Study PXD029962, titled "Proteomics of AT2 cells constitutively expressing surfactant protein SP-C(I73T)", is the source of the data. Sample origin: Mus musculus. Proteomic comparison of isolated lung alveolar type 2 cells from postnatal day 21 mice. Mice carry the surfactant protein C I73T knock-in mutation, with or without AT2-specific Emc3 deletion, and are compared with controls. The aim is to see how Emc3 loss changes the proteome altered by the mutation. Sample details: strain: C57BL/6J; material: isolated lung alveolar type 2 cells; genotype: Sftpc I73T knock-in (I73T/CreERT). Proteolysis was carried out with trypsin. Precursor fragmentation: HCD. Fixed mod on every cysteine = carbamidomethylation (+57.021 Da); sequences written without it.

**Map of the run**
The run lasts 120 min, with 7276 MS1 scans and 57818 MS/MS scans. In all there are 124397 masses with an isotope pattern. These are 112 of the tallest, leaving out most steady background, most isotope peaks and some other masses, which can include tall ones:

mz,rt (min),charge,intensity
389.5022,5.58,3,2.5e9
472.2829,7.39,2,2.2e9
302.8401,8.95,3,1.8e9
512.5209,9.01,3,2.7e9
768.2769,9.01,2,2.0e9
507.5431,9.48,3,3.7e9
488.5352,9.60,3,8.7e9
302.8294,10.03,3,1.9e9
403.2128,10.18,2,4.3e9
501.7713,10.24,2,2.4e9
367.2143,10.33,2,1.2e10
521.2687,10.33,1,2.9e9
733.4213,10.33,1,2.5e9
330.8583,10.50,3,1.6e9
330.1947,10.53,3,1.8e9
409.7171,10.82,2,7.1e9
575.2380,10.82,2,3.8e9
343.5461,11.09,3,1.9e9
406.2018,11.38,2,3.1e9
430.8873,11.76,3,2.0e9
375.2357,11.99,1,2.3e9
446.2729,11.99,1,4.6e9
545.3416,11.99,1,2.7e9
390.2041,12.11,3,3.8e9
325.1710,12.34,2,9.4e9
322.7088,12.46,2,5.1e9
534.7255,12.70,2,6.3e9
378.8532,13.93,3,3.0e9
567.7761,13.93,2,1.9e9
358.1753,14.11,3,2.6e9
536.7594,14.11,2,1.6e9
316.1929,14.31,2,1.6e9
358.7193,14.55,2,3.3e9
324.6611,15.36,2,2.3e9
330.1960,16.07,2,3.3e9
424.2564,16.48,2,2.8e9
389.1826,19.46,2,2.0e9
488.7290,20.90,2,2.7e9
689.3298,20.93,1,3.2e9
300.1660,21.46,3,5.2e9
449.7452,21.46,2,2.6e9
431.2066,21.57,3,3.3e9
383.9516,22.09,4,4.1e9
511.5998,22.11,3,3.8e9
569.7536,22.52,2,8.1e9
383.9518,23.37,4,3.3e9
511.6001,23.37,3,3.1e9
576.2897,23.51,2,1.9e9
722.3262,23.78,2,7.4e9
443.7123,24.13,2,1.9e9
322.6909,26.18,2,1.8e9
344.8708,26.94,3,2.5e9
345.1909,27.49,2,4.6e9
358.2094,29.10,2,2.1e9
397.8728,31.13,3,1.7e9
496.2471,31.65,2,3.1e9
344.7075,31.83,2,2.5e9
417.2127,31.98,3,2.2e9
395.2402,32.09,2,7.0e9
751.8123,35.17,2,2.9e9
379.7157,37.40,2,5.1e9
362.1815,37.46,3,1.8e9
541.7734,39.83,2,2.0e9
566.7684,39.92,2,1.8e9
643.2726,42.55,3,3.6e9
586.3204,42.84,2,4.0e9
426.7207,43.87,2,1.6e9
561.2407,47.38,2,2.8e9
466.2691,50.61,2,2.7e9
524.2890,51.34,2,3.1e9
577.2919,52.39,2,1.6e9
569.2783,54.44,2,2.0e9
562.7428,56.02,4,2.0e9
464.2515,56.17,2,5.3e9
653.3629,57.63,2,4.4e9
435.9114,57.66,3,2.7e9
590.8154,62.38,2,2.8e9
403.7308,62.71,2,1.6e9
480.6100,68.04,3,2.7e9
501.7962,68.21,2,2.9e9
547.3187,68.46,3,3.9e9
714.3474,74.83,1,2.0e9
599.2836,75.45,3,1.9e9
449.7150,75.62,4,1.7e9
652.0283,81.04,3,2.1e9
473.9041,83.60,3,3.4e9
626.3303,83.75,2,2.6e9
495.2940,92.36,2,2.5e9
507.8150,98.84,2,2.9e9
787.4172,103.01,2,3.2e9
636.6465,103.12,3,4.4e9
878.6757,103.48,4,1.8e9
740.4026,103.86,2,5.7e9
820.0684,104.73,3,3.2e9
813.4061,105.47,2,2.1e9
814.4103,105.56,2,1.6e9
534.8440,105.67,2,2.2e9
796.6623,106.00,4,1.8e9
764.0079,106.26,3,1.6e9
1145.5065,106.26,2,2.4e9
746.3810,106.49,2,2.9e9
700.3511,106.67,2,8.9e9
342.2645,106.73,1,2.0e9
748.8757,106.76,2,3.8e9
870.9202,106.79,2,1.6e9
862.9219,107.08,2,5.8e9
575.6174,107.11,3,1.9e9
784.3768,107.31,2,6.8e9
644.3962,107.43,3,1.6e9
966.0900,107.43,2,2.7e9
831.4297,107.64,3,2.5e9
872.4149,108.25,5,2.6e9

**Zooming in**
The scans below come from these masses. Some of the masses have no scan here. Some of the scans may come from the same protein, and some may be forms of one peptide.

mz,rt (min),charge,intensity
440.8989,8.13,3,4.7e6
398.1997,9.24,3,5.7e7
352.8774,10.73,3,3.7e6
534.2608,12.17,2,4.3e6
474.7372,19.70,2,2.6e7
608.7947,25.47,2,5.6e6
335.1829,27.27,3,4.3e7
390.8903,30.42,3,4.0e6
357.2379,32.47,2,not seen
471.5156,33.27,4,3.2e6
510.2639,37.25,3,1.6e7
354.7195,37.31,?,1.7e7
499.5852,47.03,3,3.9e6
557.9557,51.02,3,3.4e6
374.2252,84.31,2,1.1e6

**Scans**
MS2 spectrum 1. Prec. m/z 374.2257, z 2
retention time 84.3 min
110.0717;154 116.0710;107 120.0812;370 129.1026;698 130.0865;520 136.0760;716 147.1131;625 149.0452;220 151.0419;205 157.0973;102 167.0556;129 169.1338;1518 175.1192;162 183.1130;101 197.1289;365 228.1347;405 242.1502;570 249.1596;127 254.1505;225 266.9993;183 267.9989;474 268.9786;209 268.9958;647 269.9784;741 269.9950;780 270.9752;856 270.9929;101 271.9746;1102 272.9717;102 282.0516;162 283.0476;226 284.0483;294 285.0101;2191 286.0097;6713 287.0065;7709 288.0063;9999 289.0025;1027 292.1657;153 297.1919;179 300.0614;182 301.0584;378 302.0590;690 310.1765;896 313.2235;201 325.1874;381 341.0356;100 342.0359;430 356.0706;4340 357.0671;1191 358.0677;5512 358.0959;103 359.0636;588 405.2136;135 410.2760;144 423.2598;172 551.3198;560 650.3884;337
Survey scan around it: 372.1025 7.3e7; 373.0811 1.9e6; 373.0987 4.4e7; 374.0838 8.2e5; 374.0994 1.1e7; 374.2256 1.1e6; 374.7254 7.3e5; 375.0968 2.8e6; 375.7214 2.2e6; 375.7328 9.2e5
What it could be: {"PVGALYK": "very likely"}
Source protein: 6-pyruvoyl tetrahydrobiopterin synthase (Pts, Q9R1Z7)
Fragment ions: y1-H2O = 129.1026, y1-NH3 = 130.0865, immonium Y = 136.0760, y1 = 147.1131, a2 = 169.1338, b2 = 197.1289, b3 = 254.1505, y2-H2O = 292.1657, a4 = 297.1919, y2 = 310.1765, b4 = 325.1874, y3 = 423.2598, y5 = 551.3198, y6 = 650.3884

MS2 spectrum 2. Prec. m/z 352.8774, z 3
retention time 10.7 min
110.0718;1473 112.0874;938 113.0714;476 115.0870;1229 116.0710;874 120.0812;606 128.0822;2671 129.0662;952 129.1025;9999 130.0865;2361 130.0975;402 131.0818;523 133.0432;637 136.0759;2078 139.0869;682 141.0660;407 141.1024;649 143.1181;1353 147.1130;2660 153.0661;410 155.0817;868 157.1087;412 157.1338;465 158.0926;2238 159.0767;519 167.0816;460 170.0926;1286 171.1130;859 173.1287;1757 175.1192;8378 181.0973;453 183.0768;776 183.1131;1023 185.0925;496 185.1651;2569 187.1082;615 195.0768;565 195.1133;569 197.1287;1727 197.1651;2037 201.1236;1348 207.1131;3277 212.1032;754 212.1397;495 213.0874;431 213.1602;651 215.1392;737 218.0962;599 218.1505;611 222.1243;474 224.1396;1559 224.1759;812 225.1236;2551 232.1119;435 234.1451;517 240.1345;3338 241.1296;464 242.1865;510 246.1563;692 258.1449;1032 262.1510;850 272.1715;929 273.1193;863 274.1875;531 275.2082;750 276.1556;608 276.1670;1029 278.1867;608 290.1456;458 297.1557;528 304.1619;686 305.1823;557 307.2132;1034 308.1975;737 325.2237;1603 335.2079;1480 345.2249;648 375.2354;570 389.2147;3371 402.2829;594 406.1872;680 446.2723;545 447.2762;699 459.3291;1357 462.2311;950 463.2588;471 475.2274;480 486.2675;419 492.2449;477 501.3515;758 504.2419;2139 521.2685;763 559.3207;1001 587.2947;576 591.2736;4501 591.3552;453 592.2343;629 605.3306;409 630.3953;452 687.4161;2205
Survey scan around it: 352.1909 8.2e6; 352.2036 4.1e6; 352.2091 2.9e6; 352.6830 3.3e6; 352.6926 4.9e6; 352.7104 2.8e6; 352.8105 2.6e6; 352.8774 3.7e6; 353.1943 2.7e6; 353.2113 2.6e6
What it could be: {"VAAQGEVVRK": "very likely"}
Source protein: Bifunctional glutamate/proline--tRNA ligase (Eprs1, Q8CGC7)
Fragment ions: immonium R-NH3 = 112.0874, y1-H2O = 129.1025, y1-NH3 = 130.0865, a2 = 143.1181, y1 = 147.1130, b2 = 171.1130, b3-H2O = 224.1396, y6-H2O^2 = 335.2079, y3 = 402.2829, y4 = 501.3515, y5 = 630.3953, y6 = 687.4161

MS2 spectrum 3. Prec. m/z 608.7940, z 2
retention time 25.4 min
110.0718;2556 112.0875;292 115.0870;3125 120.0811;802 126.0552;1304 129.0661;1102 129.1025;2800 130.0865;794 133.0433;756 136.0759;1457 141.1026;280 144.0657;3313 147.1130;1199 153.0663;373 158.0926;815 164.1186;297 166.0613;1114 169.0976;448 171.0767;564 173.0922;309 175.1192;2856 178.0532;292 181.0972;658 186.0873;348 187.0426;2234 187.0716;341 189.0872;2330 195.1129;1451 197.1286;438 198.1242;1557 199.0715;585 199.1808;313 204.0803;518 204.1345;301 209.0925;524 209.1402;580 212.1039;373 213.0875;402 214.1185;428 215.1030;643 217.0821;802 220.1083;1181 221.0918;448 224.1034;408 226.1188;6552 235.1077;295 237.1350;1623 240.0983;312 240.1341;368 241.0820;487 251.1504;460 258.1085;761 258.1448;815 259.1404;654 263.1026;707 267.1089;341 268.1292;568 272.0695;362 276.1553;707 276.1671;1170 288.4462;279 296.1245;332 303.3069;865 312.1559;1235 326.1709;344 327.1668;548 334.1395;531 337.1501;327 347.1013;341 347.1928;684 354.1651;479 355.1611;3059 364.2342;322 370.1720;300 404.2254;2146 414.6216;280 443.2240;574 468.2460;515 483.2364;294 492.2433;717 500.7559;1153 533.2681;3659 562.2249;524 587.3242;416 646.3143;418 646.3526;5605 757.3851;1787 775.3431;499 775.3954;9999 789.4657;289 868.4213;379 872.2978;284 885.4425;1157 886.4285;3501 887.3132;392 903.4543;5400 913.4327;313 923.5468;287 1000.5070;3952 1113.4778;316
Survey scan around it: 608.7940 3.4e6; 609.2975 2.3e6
What it could be: {"DTPQELEQTR": "near certain"}
Source protein: Cullin-2 (Cul2, Q9D4H8)
Fragment ions: immonium R-NH3 = 112.0875, y1-NH3 = 158.0926, y1 = 175.1192, a2 = 189.0872, internal-PQ-CO = 198.1242, b2-H2O = 199.0715, b2 = 217.0821, internal-PQ = 226.1188, internal-QE-H2O = 240.0983, internal-QE = 258.1085, y2-NH3 = 259.1404, y2 = 276.1671, b3-H2O = 296.1245, internal-TPQ = 327.1668, internal-PQE-H2O = 337.1501, internal-PQE = 355.1611, y3 = 404.2254, y7-H2O^2 = 443.2240, internal-PQEL = 468.2460, y8-NH3^2 = 492.2433, y8^2 = 500.7559, y4 = 533.2681, y5 = 646.3526, y6-H2O = 757.3851, y6 = 775.3954, y7-H2O = 885.4425, y7-NH3 = 886.4285, y7 = 903.4543, y8 = 1000.5070

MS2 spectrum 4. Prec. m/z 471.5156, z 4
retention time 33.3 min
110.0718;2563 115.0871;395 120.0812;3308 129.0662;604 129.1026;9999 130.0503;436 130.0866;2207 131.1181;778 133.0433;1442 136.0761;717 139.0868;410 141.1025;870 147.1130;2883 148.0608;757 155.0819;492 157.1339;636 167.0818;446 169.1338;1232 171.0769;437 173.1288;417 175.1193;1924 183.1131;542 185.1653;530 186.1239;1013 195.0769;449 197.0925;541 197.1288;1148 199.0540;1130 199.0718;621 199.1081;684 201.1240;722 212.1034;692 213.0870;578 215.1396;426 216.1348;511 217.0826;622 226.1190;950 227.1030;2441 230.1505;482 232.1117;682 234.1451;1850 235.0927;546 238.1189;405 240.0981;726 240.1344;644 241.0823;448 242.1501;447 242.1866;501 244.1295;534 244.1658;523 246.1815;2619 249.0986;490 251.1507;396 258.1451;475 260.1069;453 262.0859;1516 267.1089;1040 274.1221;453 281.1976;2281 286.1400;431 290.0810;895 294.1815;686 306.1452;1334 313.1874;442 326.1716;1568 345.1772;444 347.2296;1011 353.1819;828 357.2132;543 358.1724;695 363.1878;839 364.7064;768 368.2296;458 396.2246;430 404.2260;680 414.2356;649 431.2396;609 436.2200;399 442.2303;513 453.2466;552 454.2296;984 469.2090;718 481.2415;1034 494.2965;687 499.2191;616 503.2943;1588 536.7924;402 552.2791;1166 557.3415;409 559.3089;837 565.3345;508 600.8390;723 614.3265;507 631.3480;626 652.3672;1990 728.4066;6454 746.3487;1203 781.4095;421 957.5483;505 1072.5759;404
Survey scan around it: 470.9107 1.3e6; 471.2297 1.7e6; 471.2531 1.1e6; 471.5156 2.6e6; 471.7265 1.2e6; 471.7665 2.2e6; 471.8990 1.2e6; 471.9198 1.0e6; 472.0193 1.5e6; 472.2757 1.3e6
What it could be: {"QEIQALKDTKPQVQTR": "near certain"}
Source protein: Periplakin (Ppl, Q9R269)
Fragment ions: y1 = 175.1193, b2-H2O = 240.0981, b2-NH3 = 241.0823, b3-H2O = 353.1819, y6^2 = 364.7064, y3 = 404.2260, b4-H2O = 481.2415, y4 = 503.2943, y9^2 = 536.7924, b5-H2O = 552.2791, y10^2 = 600.8390, y5-NH3 = 614.3265, y5 = 631.3480, y6 = 728.4066, y8 = 957.5483, y9 = 1072.5759
Likely interfering peptide: CESAFLSK/2 at m/z 471.22, with y1 = 147.1130, y2 = 234.1451, b2 = 290.0810, y3 = 347.2296, y4 = 494.2965, y5 = 565.3345, y6 = 652.3672, y7 = 781.4095

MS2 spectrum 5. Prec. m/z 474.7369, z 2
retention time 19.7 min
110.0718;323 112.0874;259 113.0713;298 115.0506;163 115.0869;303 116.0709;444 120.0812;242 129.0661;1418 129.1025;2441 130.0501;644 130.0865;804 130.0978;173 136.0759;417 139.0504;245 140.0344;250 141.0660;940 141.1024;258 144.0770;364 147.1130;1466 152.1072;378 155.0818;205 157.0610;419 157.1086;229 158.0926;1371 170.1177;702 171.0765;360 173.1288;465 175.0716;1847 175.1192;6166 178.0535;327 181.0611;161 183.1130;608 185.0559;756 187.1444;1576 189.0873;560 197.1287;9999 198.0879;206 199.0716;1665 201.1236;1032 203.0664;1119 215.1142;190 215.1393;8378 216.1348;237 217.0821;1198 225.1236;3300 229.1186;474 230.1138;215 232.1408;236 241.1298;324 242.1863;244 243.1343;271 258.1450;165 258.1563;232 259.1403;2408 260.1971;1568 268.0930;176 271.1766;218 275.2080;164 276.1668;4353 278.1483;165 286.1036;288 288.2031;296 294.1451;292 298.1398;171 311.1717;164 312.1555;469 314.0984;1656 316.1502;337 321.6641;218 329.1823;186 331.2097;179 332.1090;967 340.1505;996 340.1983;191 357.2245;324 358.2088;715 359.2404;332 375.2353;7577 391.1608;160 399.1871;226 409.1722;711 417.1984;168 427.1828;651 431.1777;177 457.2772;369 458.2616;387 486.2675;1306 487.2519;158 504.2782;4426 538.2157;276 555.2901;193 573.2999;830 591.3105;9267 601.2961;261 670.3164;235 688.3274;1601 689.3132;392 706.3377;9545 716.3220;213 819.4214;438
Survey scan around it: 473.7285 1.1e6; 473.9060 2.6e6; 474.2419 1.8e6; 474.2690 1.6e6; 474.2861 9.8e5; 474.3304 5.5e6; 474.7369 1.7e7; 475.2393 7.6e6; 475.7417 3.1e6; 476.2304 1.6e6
What it could be: {"ELDSEVTR": "near certain"}
Source protein: Periplakin (Ppl, Q9R269)
Fragment ions: immonium R-NH3 = 112.0874, y1-H2O = 157.1086, y1-NH3 = 158.0926, internal-VT-CO = 173.1288, internal-DS-CO = 175.0716, y1 = 175.1192, internal-VT-H2O = 183.1130, internal-DS-H2O = 185.0559, internal-SE-CO = 189.0873, internal-SE-H2O = 199.0716, internal-VT = 201.1236, internal-DS = 203.0664, a2 = 215.1393, internal-SE = 217.0821, b2-H2O = 225.1236, internal-LD = 229.1186, b2 = 243.1343, y2-H2O = 258.1563, y2-NH3 = 259.1403, y2 = 276.1668, internal-LDS-H2O = 298.1398, internal-DSE-H2O = 314.0984, internal-LDS = 316.1502, internal-DSE = 332.1090, b3-H2O = 340.1505, y3-H2O = 357.2245, y3-NH3 = 358.2088, y3 = 375.2353, internal-SEVT = 417.1984, b4-H2O = 427.1828, internal-DSEV = 431.1777, y4-H2O = 486.2675, y4-NH3 = 487.2519, y4 = 504.2782, y5-H2O = 573.2999, y5 = 591.3105, y6-H2O = 688.3274, y6-NH3 = 689.3132, y6 = 706.3377, y7 = 819.4214

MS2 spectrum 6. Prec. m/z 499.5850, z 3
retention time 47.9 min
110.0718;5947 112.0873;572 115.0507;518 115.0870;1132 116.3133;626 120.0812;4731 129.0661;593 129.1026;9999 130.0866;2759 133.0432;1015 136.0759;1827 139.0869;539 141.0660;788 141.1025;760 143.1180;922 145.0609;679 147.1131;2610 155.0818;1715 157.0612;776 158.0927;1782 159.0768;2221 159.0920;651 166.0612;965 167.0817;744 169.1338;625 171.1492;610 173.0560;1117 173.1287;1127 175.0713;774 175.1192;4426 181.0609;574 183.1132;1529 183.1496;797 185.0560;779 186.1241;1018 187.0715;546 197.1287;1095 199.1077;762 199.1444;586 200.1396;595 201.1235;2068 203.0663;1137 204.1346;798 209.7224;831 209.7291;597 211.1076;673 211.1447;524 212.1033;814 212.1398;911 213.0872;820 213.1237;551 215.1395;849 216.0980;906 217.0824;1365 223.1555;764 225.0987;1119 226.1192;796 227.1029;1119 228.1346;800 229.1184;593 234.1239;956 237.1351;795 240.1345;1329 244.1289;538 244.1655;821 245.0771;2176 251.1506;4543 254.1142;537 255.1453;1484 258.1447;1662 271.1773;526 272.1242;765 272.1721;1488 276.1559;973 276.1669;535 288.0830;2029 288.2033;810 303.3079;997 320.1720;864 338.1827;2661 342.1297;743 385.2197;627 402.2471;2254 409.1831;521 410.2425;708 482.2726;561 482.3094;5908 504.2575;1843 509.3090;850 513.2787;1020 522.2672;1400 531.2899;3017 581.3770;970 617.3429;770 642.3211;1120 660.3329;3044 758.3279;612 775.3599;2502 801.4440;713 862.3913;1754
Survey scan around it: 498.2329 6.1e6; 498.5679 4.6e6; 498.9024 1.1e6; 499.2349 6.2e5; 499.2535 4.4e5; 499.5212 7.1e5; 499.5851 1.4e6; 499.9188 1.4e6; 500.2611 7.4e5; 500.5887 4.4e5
What it could be: {"LHSPSLSDEENLR": "near certain"}
Source protein: 6-pyruvoyl tetrahydrobiopterin synthase (Pts, Q9R1Z7)
Fragment ions: immonium H = 110.0718, immonium R-NH3 = 112.0873, y1-NH3 = 158.0927, y1 = 175.1192, a2 = 223.1555, b2 = 251.1506, internal-SPS-H2O = 254.1142, y2-NH3 = 271.1773, internal-SPS = 272.1242, y2 = 288.2033, b3-H2O = 320.1720, b3 = 338.1827, y3-NH3 = 385.2197, y3 = 402.2471, internal-HSPS = 409.1831, b5-H2O = 504.2575, y4-H2O = 513.2787, b5 = 522.2672, y4 = 531.2899, b6-H2O = 617.3429, y5-H2O = 642.3211, y5 = 660.3329, y6-NH3 = 758.3279, y6 = 775.3599, y7 = 862.3913

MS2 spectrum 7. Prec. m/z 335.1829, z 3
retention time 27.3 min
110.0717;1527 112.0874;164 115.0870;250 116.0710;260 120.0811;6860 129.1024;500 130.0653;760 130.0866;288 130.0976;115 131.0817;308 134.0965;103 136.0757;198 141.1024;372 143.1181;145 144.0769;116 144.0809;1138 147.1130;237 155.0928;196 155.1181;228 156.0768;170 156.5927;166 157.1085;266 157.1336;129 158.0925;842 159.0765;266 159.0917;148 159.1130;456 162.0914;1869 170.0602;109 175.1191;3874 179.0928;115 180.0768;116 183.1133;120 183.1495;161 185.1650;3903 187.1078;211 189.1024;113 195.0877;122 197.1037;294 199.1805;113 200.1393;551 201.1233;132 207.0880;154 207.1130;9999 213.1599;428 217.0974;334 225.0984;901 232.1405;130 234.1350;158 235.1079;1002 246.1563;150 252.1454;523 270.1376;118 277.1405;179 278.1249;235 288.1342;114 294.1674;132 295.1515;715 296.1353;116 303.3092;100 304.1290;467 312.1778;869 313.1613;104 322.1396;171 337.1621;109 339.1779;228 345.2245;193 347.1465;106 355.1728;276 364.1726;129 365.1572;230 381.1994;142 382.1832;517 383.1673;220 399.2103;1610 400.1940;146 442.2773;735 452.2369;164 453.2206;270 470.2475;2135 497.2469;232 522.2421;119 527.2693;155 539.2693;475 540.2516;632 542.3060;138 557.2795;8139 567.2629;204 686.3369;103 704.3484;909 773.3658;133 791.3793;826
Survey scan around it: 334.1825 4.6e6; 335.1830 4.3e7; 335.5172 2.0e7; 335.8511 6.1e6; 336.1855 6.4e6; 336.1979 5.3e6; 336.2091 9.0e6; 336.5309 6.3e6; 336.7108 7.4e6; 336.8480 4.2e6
What it could be: {"LVSFSASHR": "near certain"}
Source protein: 6-pyruvoyl tetrahydrobiopterin synthase (Pts, Q9R1Z7)
Fragment ions: immonium H = 110.0717, immonium R-NH3 = 112.0874, immonium F = 120.0811, internal-SA-CO = 131.0817, y2^2 = 156.5927, y1-H2O = 157.1085, y1-NH3 = 158.0925, internal-SA = 159.0765, internal-VS-CO = 159.1130, y1 = 175.1191, a2 = 185.1650, internal-VS = 187.1078, internal-SH-CO = 197.1037, internal-SH-H2O = 207.0880, internal-SF-CO = 207.1130, b2 = 213.1599, internal-SF-H2O = 217.0974, internal-SH = 225.0984, internal-SF = 235.1079, y5-H2O^2 = 270.1376, internal-ASH-H2O = 278.1249, y2-H2O = 294.1674, y2-NH3 = 295.1515, internal-ASH = 296.1353, internal-SFS-H2O = 304.1290, y2 = 312.1778, internal-SFS = 322.1396, y3-H2O = 381.1994, y3-NH3 = 382.1832, internal-SASH = 383.1673, y3 = 399.2103, y4-H2O = 452.2369, y4-NH3 = 453.2206, y4 = 470.2475, y5-H2O = 539.2693, y5-NH3 = 540.2516, y5 = 557.2795, y6-H2O = 686.3369, y6 = 704.3484, y7-H2O = 773.3658, y7 = 791.3793

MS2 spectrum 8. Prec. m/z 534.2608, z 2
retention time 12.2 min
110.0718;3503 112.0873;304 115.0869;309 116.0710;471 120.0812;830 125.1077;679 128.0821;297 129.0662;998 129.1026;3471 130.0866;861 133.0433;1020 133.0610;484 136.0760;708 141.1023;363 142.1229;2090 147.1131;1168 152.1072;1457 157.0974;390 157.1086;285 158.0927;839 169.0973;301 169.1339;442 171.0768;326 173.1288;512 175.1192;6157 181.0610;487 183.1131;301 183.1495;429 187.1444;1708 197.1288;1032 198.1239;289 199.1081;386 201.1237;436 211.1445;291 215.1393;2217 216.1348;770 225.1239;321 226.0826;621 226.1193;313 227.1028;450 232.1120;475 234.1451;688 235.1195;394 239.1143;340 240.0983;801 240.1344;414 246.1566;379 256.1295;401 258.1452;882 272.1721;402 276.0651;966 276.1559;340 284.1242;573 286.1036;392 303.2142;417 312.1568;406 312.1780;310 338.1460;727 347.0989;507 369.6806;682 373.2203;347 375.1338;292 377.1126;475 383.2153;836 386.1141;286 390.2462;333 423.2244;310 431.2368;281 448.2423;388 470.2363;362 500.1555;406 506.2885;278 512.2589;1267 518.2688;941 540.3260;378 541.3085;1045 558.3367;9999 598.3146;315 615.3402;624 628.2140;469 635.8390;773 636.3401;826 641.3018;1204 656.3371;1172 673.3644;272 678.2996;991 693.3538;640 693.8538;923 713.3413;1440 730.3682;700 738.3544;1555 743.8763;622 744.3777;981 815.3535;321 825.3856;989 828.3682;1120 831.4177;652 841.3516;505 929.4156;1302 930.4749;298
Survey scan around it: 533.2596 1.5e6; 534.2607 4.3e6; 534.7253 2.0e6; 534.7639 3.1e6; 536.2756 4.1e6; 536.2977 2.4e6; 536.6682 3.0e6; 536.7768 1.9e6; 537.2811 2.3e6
What it could be: {"ELSPEEAHR": "near certain"}
Source protein: Periplakin (Ppl, Q9R269)
Fragment ions: immonium H = 110.0718, immonium R-NH3 = 112.0873, y1-H2O = 157.1086, y1-NH3 = 158.0927, y1 = 175.1192, a2 = 215.1393, b2-H2O = 225.1239, b3-H2O = 312.1568, y2 = 312.1780, internal-EAH = 338.1460, y6^2 = 369.6806, y3 = 383.2153, y4 = 512.2589, y5 = 641.3018, y6 = 738.3544, y7 = 825.3856

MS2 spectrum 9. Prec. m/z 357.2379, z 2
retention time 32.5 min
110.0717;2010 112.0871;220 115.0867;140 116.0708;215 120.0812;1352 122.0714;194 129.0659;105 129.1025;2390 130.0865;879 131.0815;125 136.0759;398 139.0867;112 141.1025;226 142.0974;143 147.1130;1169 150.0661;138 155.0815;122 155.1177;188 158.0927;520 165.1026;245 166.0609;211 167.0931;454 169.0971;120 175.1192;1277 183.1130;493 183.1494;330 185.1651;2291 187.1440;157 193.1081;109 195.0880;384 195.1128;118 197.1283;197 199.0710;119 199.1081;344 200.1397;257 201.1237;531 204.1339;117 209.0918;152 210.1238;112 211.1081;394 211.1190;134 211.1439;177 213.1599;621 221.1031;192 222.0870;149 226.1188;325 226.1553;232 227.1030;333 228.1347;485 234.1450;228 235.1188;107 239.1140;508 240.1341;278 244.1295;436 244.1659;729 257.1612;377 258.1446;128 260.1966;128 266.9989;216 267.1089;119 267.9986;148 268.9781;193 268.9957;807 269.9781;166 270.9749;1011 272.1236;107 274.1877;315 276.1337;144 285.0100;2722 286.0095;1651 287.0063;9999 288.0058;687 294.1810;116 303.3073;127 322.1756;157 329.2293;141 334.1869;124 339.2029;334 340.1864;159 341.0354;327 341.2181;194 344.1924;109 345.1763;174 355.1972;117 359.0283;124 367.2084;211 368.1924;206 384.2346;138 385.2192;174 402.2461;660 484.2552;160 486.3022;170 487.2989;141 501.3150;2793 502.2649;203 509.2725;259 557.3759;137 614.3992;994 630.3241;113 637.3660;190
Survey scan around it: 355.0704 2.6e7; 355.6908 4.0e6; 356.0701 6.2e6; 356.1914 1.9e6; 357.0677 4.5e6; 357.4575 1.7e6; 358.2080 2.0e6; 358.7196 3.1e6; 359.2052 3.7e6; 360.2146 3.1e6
What it could be: {"VLVGGLR": "toss-up"}
Fragment ions: immonium R-NH3 = 112.0871, y1-NH3 = 158.0927, y1 = 175.1192, a2 = 185.1651, b2 = 213.1599, y4-H2O = 384.2346, y4-NH3 = 385.2192, y4 = 402.2461, y5 = 501.3150, y6 = 614.3992

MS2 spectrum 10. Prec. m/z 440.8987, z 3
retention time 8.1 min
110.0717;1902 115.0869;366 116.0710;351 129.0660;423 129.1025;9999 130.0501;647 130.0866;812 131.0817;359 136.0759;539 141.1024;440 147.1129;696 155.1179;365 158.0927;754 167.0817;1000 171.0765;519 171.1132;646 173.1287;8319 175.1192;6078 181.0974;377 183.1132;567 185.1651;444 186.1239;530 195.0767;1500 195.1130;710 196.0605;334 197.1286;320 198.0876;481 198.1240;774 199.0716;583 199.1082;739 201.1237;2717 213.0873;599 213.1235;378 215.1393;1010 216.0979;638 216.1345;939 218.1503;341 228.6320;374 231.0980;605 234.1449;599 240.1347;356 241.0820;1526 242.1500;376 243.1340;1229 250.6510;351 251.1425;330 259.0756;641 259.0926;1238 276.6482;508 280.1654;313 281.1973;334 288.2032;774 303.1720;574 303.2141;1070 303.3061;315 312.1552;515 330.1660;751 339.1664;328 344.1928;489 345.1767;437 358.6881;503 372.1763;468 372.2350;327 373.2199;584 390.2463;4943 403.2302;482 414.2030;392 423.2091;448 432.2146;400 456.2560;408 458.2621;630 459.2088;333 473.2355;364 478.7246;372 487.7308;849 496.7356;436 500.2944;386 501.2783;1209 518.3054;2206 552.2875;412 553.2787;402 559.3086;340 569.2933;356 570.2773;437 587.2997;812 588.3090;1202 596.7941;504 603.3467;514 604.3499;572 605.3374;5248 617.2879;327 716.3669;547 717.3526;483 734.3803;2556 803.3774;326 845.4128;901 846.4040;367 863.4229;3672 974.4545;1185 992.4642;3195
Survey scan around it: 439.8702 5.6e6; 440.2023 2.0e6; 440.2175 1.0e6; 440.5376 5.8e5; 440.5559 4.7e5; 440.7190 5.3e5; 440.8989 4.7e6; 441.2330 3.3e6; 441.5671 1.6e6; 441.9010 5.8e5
What it could be: {"KSLEEESQSKR": "near certain"}
Source protein: Periplakin (Ppl, Q9R269)
Fragment ions: y1-NH3 = 158.0927, internal-SL-CO = 173.1287, y1 = 175.1192, internal-SL-H2O = 183.1132, internal-SQ-H2O = 198.0876, b2-H2O = 198.1240, b2-NH3 = 199.1082, internal-SL = 201.1237, internal-LE-CO = 215.1393, internal-SQ = 216.0979, b2 = 216.1345, internal-EE-CO = 231.0980, internal-EE-H2O = 241.0820, internal-LE = 243.1340, y4-H2O^2 = 250.6510, y4-NH3^2 = 251.1425, internal-EE = 259.0926, y5^2 = 303.1720, y2 = 303.2141, internal-SLE-H2O = 312.1552, internal-SLE = 330.1660, internal-QSK = 344.1928, y6-H2O^2 = 358.6881, internal-LEE = 372.1763, y3-H2O = 372.2350, y3-NH3 = 373.2199, y3 = 390.2463, y7-H2O^2 = 423.2091, y7^2 = 432.2146, b4 = 458.2621, internal-SLEE = 459.2088, y8-H2O^2 = 487.7308, y8^2 = 496.7356, y4-H2O = 500.2944, y4-NH3 = 501.2783, y4 = 518.3054, y9^2 = 553.2787, a5 = 559.3086, b5-H2O = 569.2933, b5-NH3 = 570.2773, b5 = 587.2997, y5-NH3 = 588.3090, y10^2 = 596.7941, y5 = 605.3374, y6-H2O = 716.3669, y6-NH3 = 717.3526, y6 = 734.3803, b7 = 803.3774, y7-H2O = 845.4128, y7-NH3 = 846.4040, y7 = 863.4229, y8-H2O = 974.4545, y8 = 992.4642

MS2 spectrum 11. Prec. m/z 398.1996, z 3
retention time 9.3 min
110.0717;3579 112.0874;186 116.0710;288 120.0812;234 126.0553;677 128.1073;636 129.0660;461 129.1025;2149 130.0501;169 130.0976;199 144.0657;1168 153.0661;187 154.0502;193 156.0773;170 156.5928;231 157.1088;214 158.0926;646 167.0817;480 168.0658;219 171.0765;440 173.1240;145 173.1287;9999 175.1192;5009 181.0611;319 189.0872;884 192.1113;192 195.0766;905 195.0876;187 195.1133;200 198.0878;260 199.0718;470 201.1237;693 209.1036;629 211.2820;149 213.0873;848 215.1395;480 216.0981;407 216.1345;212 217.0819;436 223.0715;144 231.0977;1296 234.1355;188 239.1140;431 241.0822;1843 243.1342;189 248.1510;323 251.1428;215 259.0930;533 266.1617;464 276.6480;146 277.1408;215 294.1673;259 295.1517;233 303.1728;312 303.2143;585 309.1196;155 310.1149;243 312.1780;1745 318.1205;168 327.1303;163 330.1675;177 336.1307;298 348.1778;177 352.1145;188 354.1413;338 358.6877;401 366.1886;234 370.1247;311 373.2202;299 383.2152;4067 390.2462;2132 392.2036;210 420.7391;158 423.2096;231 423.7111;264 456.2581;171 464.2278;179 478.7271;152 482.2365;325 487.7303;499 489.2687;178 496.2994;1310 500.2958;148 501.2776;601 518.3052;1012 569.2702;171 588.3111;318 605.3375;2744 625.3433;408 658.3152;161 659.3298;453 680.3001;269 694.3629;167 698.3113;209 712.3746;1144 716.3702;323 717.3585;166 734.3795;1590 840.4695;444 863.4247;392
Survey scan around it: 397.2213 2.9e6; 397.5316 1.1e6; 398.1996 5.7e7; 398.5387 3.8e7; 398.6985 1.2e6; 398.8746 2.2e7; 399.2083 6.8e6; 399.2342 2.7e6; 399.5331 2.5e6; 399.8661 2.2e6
Against scan 10, the neutral mass is about 128.10 Da lighter. Shared peaks include scan 10's y1, y2, y3, y4, y5, y5^2, y6 and y7. Moved by the same mass: that scan's b4 to 330.1675 (b3 here).
What it could be: {"SLEEESQSKR": "near certain"}
Source protein: Periplakin (Ppl, Q9R269)
Fragment ions: immonium R-NH3 = 112.0874, y1-H2O = 157.1088, y1-NH3 = 158.0926, a2 = 173.1287, y1 = 175.1192, internal-ES-CO = 189.0872, internal-SQ-H2O = 198.0878, internal-ES-H2O = 199.0718, b2 = 201.1237, internal-LE-CO = 215.1395, internal-SQ = 216.0981, internal-SK = 216.1345, internal-ES = 217.0819, internal-EE-CO = 231.0977, internal-EE-H2O = 241.0822, internal-LE = 243.1342, y4-NH3^2 = 251.1428, internal-EE = 259.0930, y5-H2O^2 = 294.1673, y5^2 = 303.1728, y2 = 303.2143, b3 = 330.1675, y6-H2O^2 = 358.6877, y3-NH3 = 373.2202, y3 = 390.2462, y7-H2O^2 = 423.2096, y8-H2O^2 = 487.7303, y4-H2O = 500.2958, y4-NH3 = 501.2776, y4 = 518.3052, y5-NH3 = 588.3111, y5 = 605.3375, y6-H2O = 716.3702, y6-NH3 = 717.3585, y6 = 734.3795, y7 = 863.4247

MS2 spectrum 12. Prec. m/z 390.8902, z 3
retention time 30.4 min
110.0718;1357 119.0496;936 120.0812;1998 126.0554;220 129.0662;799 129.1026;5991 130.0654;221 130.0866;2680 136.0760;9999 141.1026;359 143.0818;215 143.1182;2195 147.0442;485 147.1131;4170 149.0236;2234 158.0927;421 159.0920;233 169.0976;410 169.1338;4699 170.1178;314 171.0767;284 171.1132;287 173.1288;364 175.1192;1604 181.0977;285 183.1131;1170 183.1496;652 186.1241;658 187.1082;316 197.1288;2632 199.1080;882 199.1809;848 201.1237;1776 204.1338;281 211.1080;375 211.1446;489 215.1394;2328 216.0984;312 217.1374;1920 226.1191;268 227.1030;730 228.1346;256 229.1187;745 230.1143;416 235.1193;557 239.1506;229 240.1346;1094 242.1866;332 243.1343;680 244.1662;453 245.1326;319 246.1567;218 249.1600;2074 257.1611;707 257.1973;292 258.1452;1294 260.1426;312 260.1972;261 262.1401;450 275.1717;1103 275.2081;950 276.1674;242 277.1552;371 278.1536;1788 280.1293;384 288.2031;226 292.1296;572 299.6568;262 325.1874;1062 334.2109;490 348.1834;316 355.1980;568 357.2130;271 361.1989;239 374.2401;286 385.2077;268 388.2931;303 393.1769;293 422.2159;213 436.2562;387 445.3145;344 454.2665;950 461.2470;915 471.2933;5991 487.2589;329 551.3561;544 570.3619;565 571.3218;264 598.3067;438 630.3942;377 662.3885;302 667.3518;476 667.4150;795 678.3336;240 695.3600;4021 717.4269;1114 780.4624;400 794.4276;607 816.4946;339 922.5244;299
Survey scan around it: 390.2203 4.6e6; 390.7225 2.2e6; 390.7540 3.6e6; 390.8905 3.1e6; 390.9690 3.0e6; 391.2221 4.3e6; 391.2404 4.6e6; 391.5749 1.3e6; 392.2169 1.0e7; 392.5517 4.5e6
What it could be: {"YLNTQYIKK": "very likely"}
Source protein: Cullin-2 (Cul2, Q9D4H8)
Fragment ions: y1-H2O = 129.1026, y1-NH3 = 130.0866, immonium Y = 136.0760, y1 = 147.1131, a2 = 249.1600, y2-H2O = 257.1973, y2 = 275.2081, b2 = 277.1552, y3 = 388.2931, internal-TQY = 393.1769, y4 = 551.3561, y5-NH3 = 662.3885, y6 = 780.4624
Likely interfering peptide: AVEIPEKVPHSQAR/4 at m/z 390.97, with b2 = 171.1132, y1 = 175.1192, y2 = 246.1567, y4 = 461.2470, y5 = 598.3067, y6 = 695.3600, y7 = 794.4276, y8 = 922.5244

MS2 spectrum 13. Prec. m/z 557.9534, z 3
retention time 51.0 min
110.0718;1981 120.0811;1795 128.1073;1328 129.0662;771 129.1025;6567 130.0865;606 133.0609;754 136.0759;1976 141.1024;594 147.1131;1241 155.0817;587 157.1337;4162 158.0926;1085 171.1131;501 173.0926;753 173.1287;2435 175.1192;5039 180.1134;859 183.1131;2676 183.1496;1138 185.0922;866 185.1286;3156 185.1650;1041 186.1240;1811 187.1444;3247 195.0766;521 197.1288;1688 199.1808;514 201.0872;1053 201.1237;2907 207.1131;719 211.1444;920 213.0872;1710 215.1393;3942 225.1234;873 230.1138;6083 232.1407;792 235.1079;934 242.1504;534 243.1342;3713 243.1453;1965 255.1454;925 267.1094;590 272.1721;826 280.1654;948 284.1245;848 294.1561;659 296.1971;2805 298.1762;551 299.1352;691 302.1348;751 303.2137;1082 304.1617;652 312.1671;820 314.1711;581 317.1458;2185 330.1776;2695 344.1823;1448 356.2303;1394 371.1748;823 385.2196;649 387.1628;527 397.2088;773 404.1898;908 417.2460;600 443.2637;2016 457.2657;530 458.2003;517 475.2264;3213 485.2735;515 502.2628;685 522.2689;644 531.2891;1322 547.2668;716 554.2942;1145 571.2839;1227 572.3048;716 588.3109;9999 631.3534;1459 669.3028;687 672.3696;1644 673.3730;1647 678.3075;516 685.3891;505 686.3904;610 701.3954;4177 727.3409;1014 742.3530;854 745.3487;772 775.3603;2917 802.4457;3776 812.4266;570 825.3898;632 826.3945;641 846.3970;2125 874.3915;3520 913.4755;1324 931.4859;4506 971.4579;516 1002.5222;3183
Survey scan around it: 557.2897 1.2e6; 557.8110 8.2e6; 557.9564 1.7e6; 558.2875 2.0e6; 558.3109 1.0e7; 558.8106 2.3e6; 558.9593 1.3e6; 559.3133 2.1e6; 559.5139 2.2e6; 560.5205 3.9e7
What it could be: {"IAAHEGYTQIIANDR": "near certain"}
Source protein: Protein Flattop (Cfap126, Q6P8X9)
Fragment ions: immonium H = 110.0718, immonium Y = 136.0759, a2 = 157.1337, y1-NH3 = 158.0926, y1 = 175.1192, b2 = 185.1286, y3-NH3 = 387.1628, y3 = 404.1898, y4-NH3 = 458.2003, y4 = 475.2264, b5 = 522.2689, y5-NH3 = 571.2839, y5 = 588.3109, y6 = 701.3954, b7 = 742.3530, y7-NH3 = 812.4266, b8-H2O = 825.3898, b8-H2O iso1 = 826.3945, y8-NH3 = 913.4755, b9 = 971.4579

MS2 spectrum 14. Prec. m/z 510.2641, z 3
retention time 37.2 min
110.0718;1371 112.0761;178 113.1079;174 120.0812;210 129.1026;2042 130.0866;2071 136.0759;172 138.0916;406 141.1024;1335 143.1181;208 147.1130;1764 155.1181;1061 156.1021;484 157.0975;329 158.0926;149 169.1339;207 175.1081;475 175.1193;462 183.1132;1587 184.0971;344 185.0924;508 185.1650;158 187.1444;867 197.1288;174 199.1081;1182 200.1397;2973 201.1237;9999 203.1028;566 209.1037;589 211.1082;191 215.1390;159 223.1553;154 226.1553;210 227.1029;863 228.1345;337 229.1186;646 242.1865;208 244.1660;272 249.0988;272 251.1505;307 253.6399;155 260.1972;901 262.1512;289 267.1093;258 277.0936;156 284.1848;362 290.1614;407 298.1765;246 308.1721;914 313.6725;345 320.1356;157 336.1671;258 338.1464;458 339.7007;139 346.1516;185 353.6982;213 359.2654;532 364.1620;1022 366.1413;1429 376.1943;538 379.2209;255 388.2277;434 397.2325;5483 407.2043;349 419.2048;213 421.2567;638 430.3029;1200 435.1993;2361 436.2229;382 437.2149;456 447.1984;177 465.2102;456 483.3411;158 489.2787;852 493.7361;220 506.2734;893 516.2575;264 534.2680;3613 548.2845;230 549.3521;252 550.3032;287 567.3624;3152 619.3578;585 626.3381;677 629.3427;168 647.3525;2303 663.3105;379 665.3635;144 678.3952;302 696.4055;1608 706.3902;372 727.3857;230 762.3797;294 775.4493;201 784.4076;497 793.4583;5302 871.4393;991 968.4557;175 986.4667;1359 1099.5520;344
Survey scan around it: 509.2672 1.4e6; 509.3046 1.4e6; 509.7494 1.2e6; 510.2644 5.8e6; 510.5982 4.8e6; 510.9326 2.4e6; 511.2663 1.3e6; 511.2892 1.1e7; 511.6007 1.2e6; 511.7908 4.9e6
What it could be: {"NITTIDSGTHLNSR": "very likely"}
Source protein: Periplakin (Ppl, Q9R269)
Fragment ions: immonium H = 110.0718, y1-NH3 = 158.0926, y1 = 175.1193, a2 = 200.1397, b2-NH3 = 211.1082, b2 = 228.1345, y2 = 262.1512, y5^2 = 313.6725, y3 = 376.1943, y8^2 = 436.2229, y4 = 489.2787, y9^2 = 493.7361, y5 = 626.3381, y6 = 727.3857, y7 = 784.4076, y8 = 871.4393, y9-H2O = 968.4557, y9 = 986.4667, y10 = 1099.5520

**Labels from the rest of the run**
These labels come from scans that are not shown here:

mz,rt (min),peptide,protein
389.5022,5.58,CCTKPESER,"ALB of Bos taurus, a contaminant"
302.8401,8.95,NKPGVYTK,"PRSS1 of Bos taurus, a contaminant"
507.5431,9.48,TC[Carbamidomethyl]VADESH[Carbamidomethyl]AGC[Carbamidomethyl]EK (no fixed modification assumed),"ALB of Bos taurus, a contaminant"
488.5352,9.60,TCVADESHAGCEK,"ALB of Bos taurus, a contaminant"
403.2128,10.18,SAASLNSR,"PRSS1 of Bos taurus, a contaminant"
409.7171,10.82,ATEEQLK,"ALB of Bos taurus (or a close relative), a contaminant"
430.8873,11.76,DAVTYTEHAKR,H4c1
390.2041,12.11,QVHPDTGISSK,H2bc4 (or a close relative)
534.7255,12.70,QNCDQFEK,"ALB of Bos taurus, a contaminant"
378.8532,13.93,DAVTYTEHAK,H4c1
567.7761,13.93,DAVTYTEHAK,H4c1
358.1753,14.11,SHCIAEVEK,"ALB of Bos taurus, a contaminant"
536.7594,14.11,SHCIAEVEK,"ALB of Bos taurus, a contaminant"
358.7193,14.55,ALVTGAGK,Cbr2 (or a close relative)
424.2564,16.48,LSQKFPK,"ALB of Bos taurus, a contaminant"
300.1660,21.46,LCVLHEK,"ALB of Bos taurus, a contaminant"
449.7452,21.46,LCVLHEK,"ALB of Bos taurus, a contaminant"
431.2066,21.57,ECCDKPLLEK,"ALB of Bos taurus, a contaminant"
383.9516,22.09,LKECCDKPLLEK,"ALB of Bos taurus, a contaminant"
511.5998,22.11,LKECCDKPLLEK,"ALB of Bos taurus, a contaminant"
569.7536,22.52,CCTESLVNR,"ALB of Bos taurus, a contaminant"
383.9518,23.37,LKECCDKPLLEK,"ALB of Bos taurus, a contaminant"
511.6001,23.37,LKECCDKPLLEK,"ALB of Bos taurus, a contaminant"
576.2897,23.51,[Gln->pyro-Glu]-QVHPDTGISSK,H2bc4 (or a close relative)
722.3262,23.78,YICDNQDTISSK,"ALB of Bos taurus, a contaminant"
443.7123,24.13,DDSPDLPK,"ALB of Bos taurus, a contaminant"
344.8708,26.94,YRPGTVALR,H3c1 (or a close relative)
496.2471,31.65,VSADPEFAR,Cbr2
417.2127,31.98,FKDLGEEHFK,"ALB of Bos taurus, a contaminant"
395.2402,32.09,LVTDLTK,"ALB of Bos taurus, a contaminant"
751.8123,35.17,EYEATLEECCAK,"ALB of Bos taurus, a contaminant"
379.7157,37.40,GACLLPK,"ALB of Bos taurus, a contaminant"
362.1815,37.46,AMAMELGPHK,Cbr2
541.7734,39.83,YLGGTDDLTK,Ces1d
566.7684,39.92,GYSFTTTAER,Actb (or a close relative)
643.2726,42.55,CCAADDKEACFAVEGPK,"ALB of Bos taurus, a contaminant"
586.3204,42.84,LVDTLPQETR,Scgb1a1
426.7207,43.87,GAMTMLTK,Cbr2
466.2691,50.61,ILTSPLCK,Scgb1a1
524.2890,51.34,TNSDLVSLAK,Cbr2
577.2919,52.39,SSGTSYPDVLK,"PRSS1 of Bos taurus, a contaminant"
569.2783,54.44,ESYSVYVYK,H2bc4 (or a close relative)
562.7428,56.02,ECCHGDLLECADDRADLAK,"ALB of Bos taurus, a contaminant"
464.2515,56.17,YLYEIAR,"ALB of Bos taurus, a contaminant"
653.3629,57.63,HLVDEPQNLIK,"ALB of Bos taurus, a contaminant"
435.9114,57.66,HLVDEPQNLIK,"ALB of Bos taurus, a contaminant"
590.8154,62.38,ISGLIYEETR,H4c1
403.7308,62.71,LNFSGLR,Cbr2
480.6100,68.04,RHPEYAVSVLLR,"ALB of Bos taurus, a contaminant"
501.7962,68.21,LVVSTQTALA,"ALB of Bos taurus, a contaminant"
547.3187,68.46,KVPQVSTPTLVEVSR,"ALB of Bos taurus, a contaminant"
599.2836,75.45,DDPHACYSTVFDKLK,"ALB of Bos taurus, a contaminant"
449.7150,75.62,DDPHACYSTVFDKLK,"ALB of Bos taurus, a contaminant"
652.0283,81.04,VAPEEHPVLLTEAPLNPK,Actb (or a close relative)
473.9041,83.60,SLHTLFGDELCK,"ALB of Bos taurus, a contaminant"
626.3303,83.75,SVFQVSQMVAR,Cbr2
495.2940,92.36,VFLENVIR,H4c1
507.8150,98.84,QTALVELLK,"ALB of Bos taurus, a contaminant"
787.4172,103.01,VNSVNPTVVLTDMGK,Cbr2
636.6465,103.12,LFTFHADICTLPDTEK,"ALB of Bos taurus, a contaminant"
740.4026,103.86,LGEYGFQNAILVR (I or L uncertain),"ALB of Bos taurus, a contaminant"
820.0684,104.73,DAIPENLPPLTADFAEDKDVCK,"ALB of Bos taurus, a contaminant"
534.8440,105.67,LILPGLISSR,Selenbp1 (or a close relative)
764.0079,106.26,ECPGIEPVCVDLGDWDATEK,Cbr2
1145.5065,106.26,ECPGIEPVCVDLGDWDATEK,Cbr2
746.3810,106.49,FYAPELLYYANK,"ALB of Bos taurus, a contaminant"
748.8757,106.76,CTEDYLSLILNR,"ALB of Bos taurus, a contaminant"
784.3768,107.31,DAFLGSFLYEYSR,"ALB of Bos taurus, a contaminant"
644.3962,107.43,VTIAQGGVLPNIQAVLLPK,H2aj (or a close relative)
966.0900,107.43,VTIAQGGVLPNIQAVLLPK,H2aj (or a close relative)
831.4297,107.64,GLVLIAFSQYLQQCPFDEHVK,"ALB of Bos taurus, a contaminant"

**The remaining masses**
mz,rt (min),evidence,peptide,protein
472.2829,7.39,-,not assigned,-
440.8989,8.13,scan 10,KSLEEESQSKR,Ppl
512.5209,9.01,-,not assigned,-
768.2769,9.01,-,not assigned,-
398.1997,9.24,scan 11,SLEEESQSKR,Ppl
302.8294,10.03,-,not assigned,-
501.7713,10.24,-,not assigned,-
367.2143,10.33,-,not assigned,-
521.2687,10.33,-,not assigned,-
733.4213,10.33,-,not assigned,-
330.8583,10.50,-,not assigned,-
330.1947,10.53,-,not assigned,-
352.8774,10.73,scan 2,VAAQGEVVRK,Eprs1
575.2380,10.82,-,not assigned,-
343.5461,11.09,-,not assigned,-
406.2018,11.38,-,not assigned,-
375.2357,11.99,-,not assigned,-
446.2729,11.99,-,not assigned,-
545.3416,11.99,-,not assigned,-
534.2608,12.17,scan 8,ELSPEEAHR,Ppl
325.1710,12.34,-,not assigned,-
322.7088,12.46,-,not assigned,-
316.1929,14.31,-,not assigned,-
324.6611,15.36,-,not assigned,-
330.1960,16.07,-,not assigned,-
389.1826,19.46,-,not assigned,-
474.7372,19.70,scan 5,ELDSEVTR,Ppl
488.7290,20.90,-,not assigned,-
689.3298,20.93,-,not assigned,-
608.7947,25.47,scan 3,DTPQELEQTR,Cul2
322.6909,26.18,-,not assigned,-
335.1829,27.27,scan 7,LVSFSASHR,Pts
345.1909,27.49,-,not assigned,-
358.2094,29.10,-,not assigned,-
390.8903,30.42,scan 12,YLNTQYIKK,Cul2
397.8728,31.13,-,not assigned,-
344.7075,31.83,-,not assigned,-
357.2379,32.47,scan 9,VLVGGLR (uncertain),-
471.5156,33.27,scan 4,QEIQALKDTKPQVQTR,Ppl
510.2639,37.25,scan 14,NITTIDSGTHLNSR,Ppl
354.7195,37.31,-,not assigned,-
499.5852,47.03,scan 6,LHSPSLSDEENLR,Pts
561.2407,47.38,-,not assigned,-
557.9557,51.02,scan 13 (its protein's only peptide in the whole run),IAAHEGYTQIIANDR,Cfap126 (rests on one peptide)
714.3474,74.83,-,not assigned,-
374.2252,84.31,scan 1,PVGALYK,Pts
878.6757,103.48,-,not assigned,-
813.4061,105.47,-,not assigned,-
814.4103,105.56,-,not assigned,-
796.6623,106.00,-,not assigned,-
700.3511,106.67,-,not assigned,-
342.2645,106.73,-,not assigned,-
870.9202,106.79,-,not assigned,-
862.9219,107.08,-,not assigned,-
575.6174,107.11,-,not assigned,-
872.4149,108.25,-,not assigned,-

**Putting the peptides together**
- Scans 1, 6 and 7: 3 peptides of 6-pyruvoyl tetrahydrobiopterin synthase (Pts, Q9R1Z7). These scans cover residues 16-37 and 122-128 of its 144 residues.
- Scans 3 and 12: 2 peptides of Cullin-2 (Cul2, Q9D4H8). These scans cover residues 107-115 and 660-669 of its 745 residues.
- Scans 4, 5, 8, 10, 11 and 14: 6 peptides of Periplakin (Ppl, Q9R269). These scans cover residues 1272-1287, 1520-1538, 1597-1610 and 1667-1675 of its 1755 residues.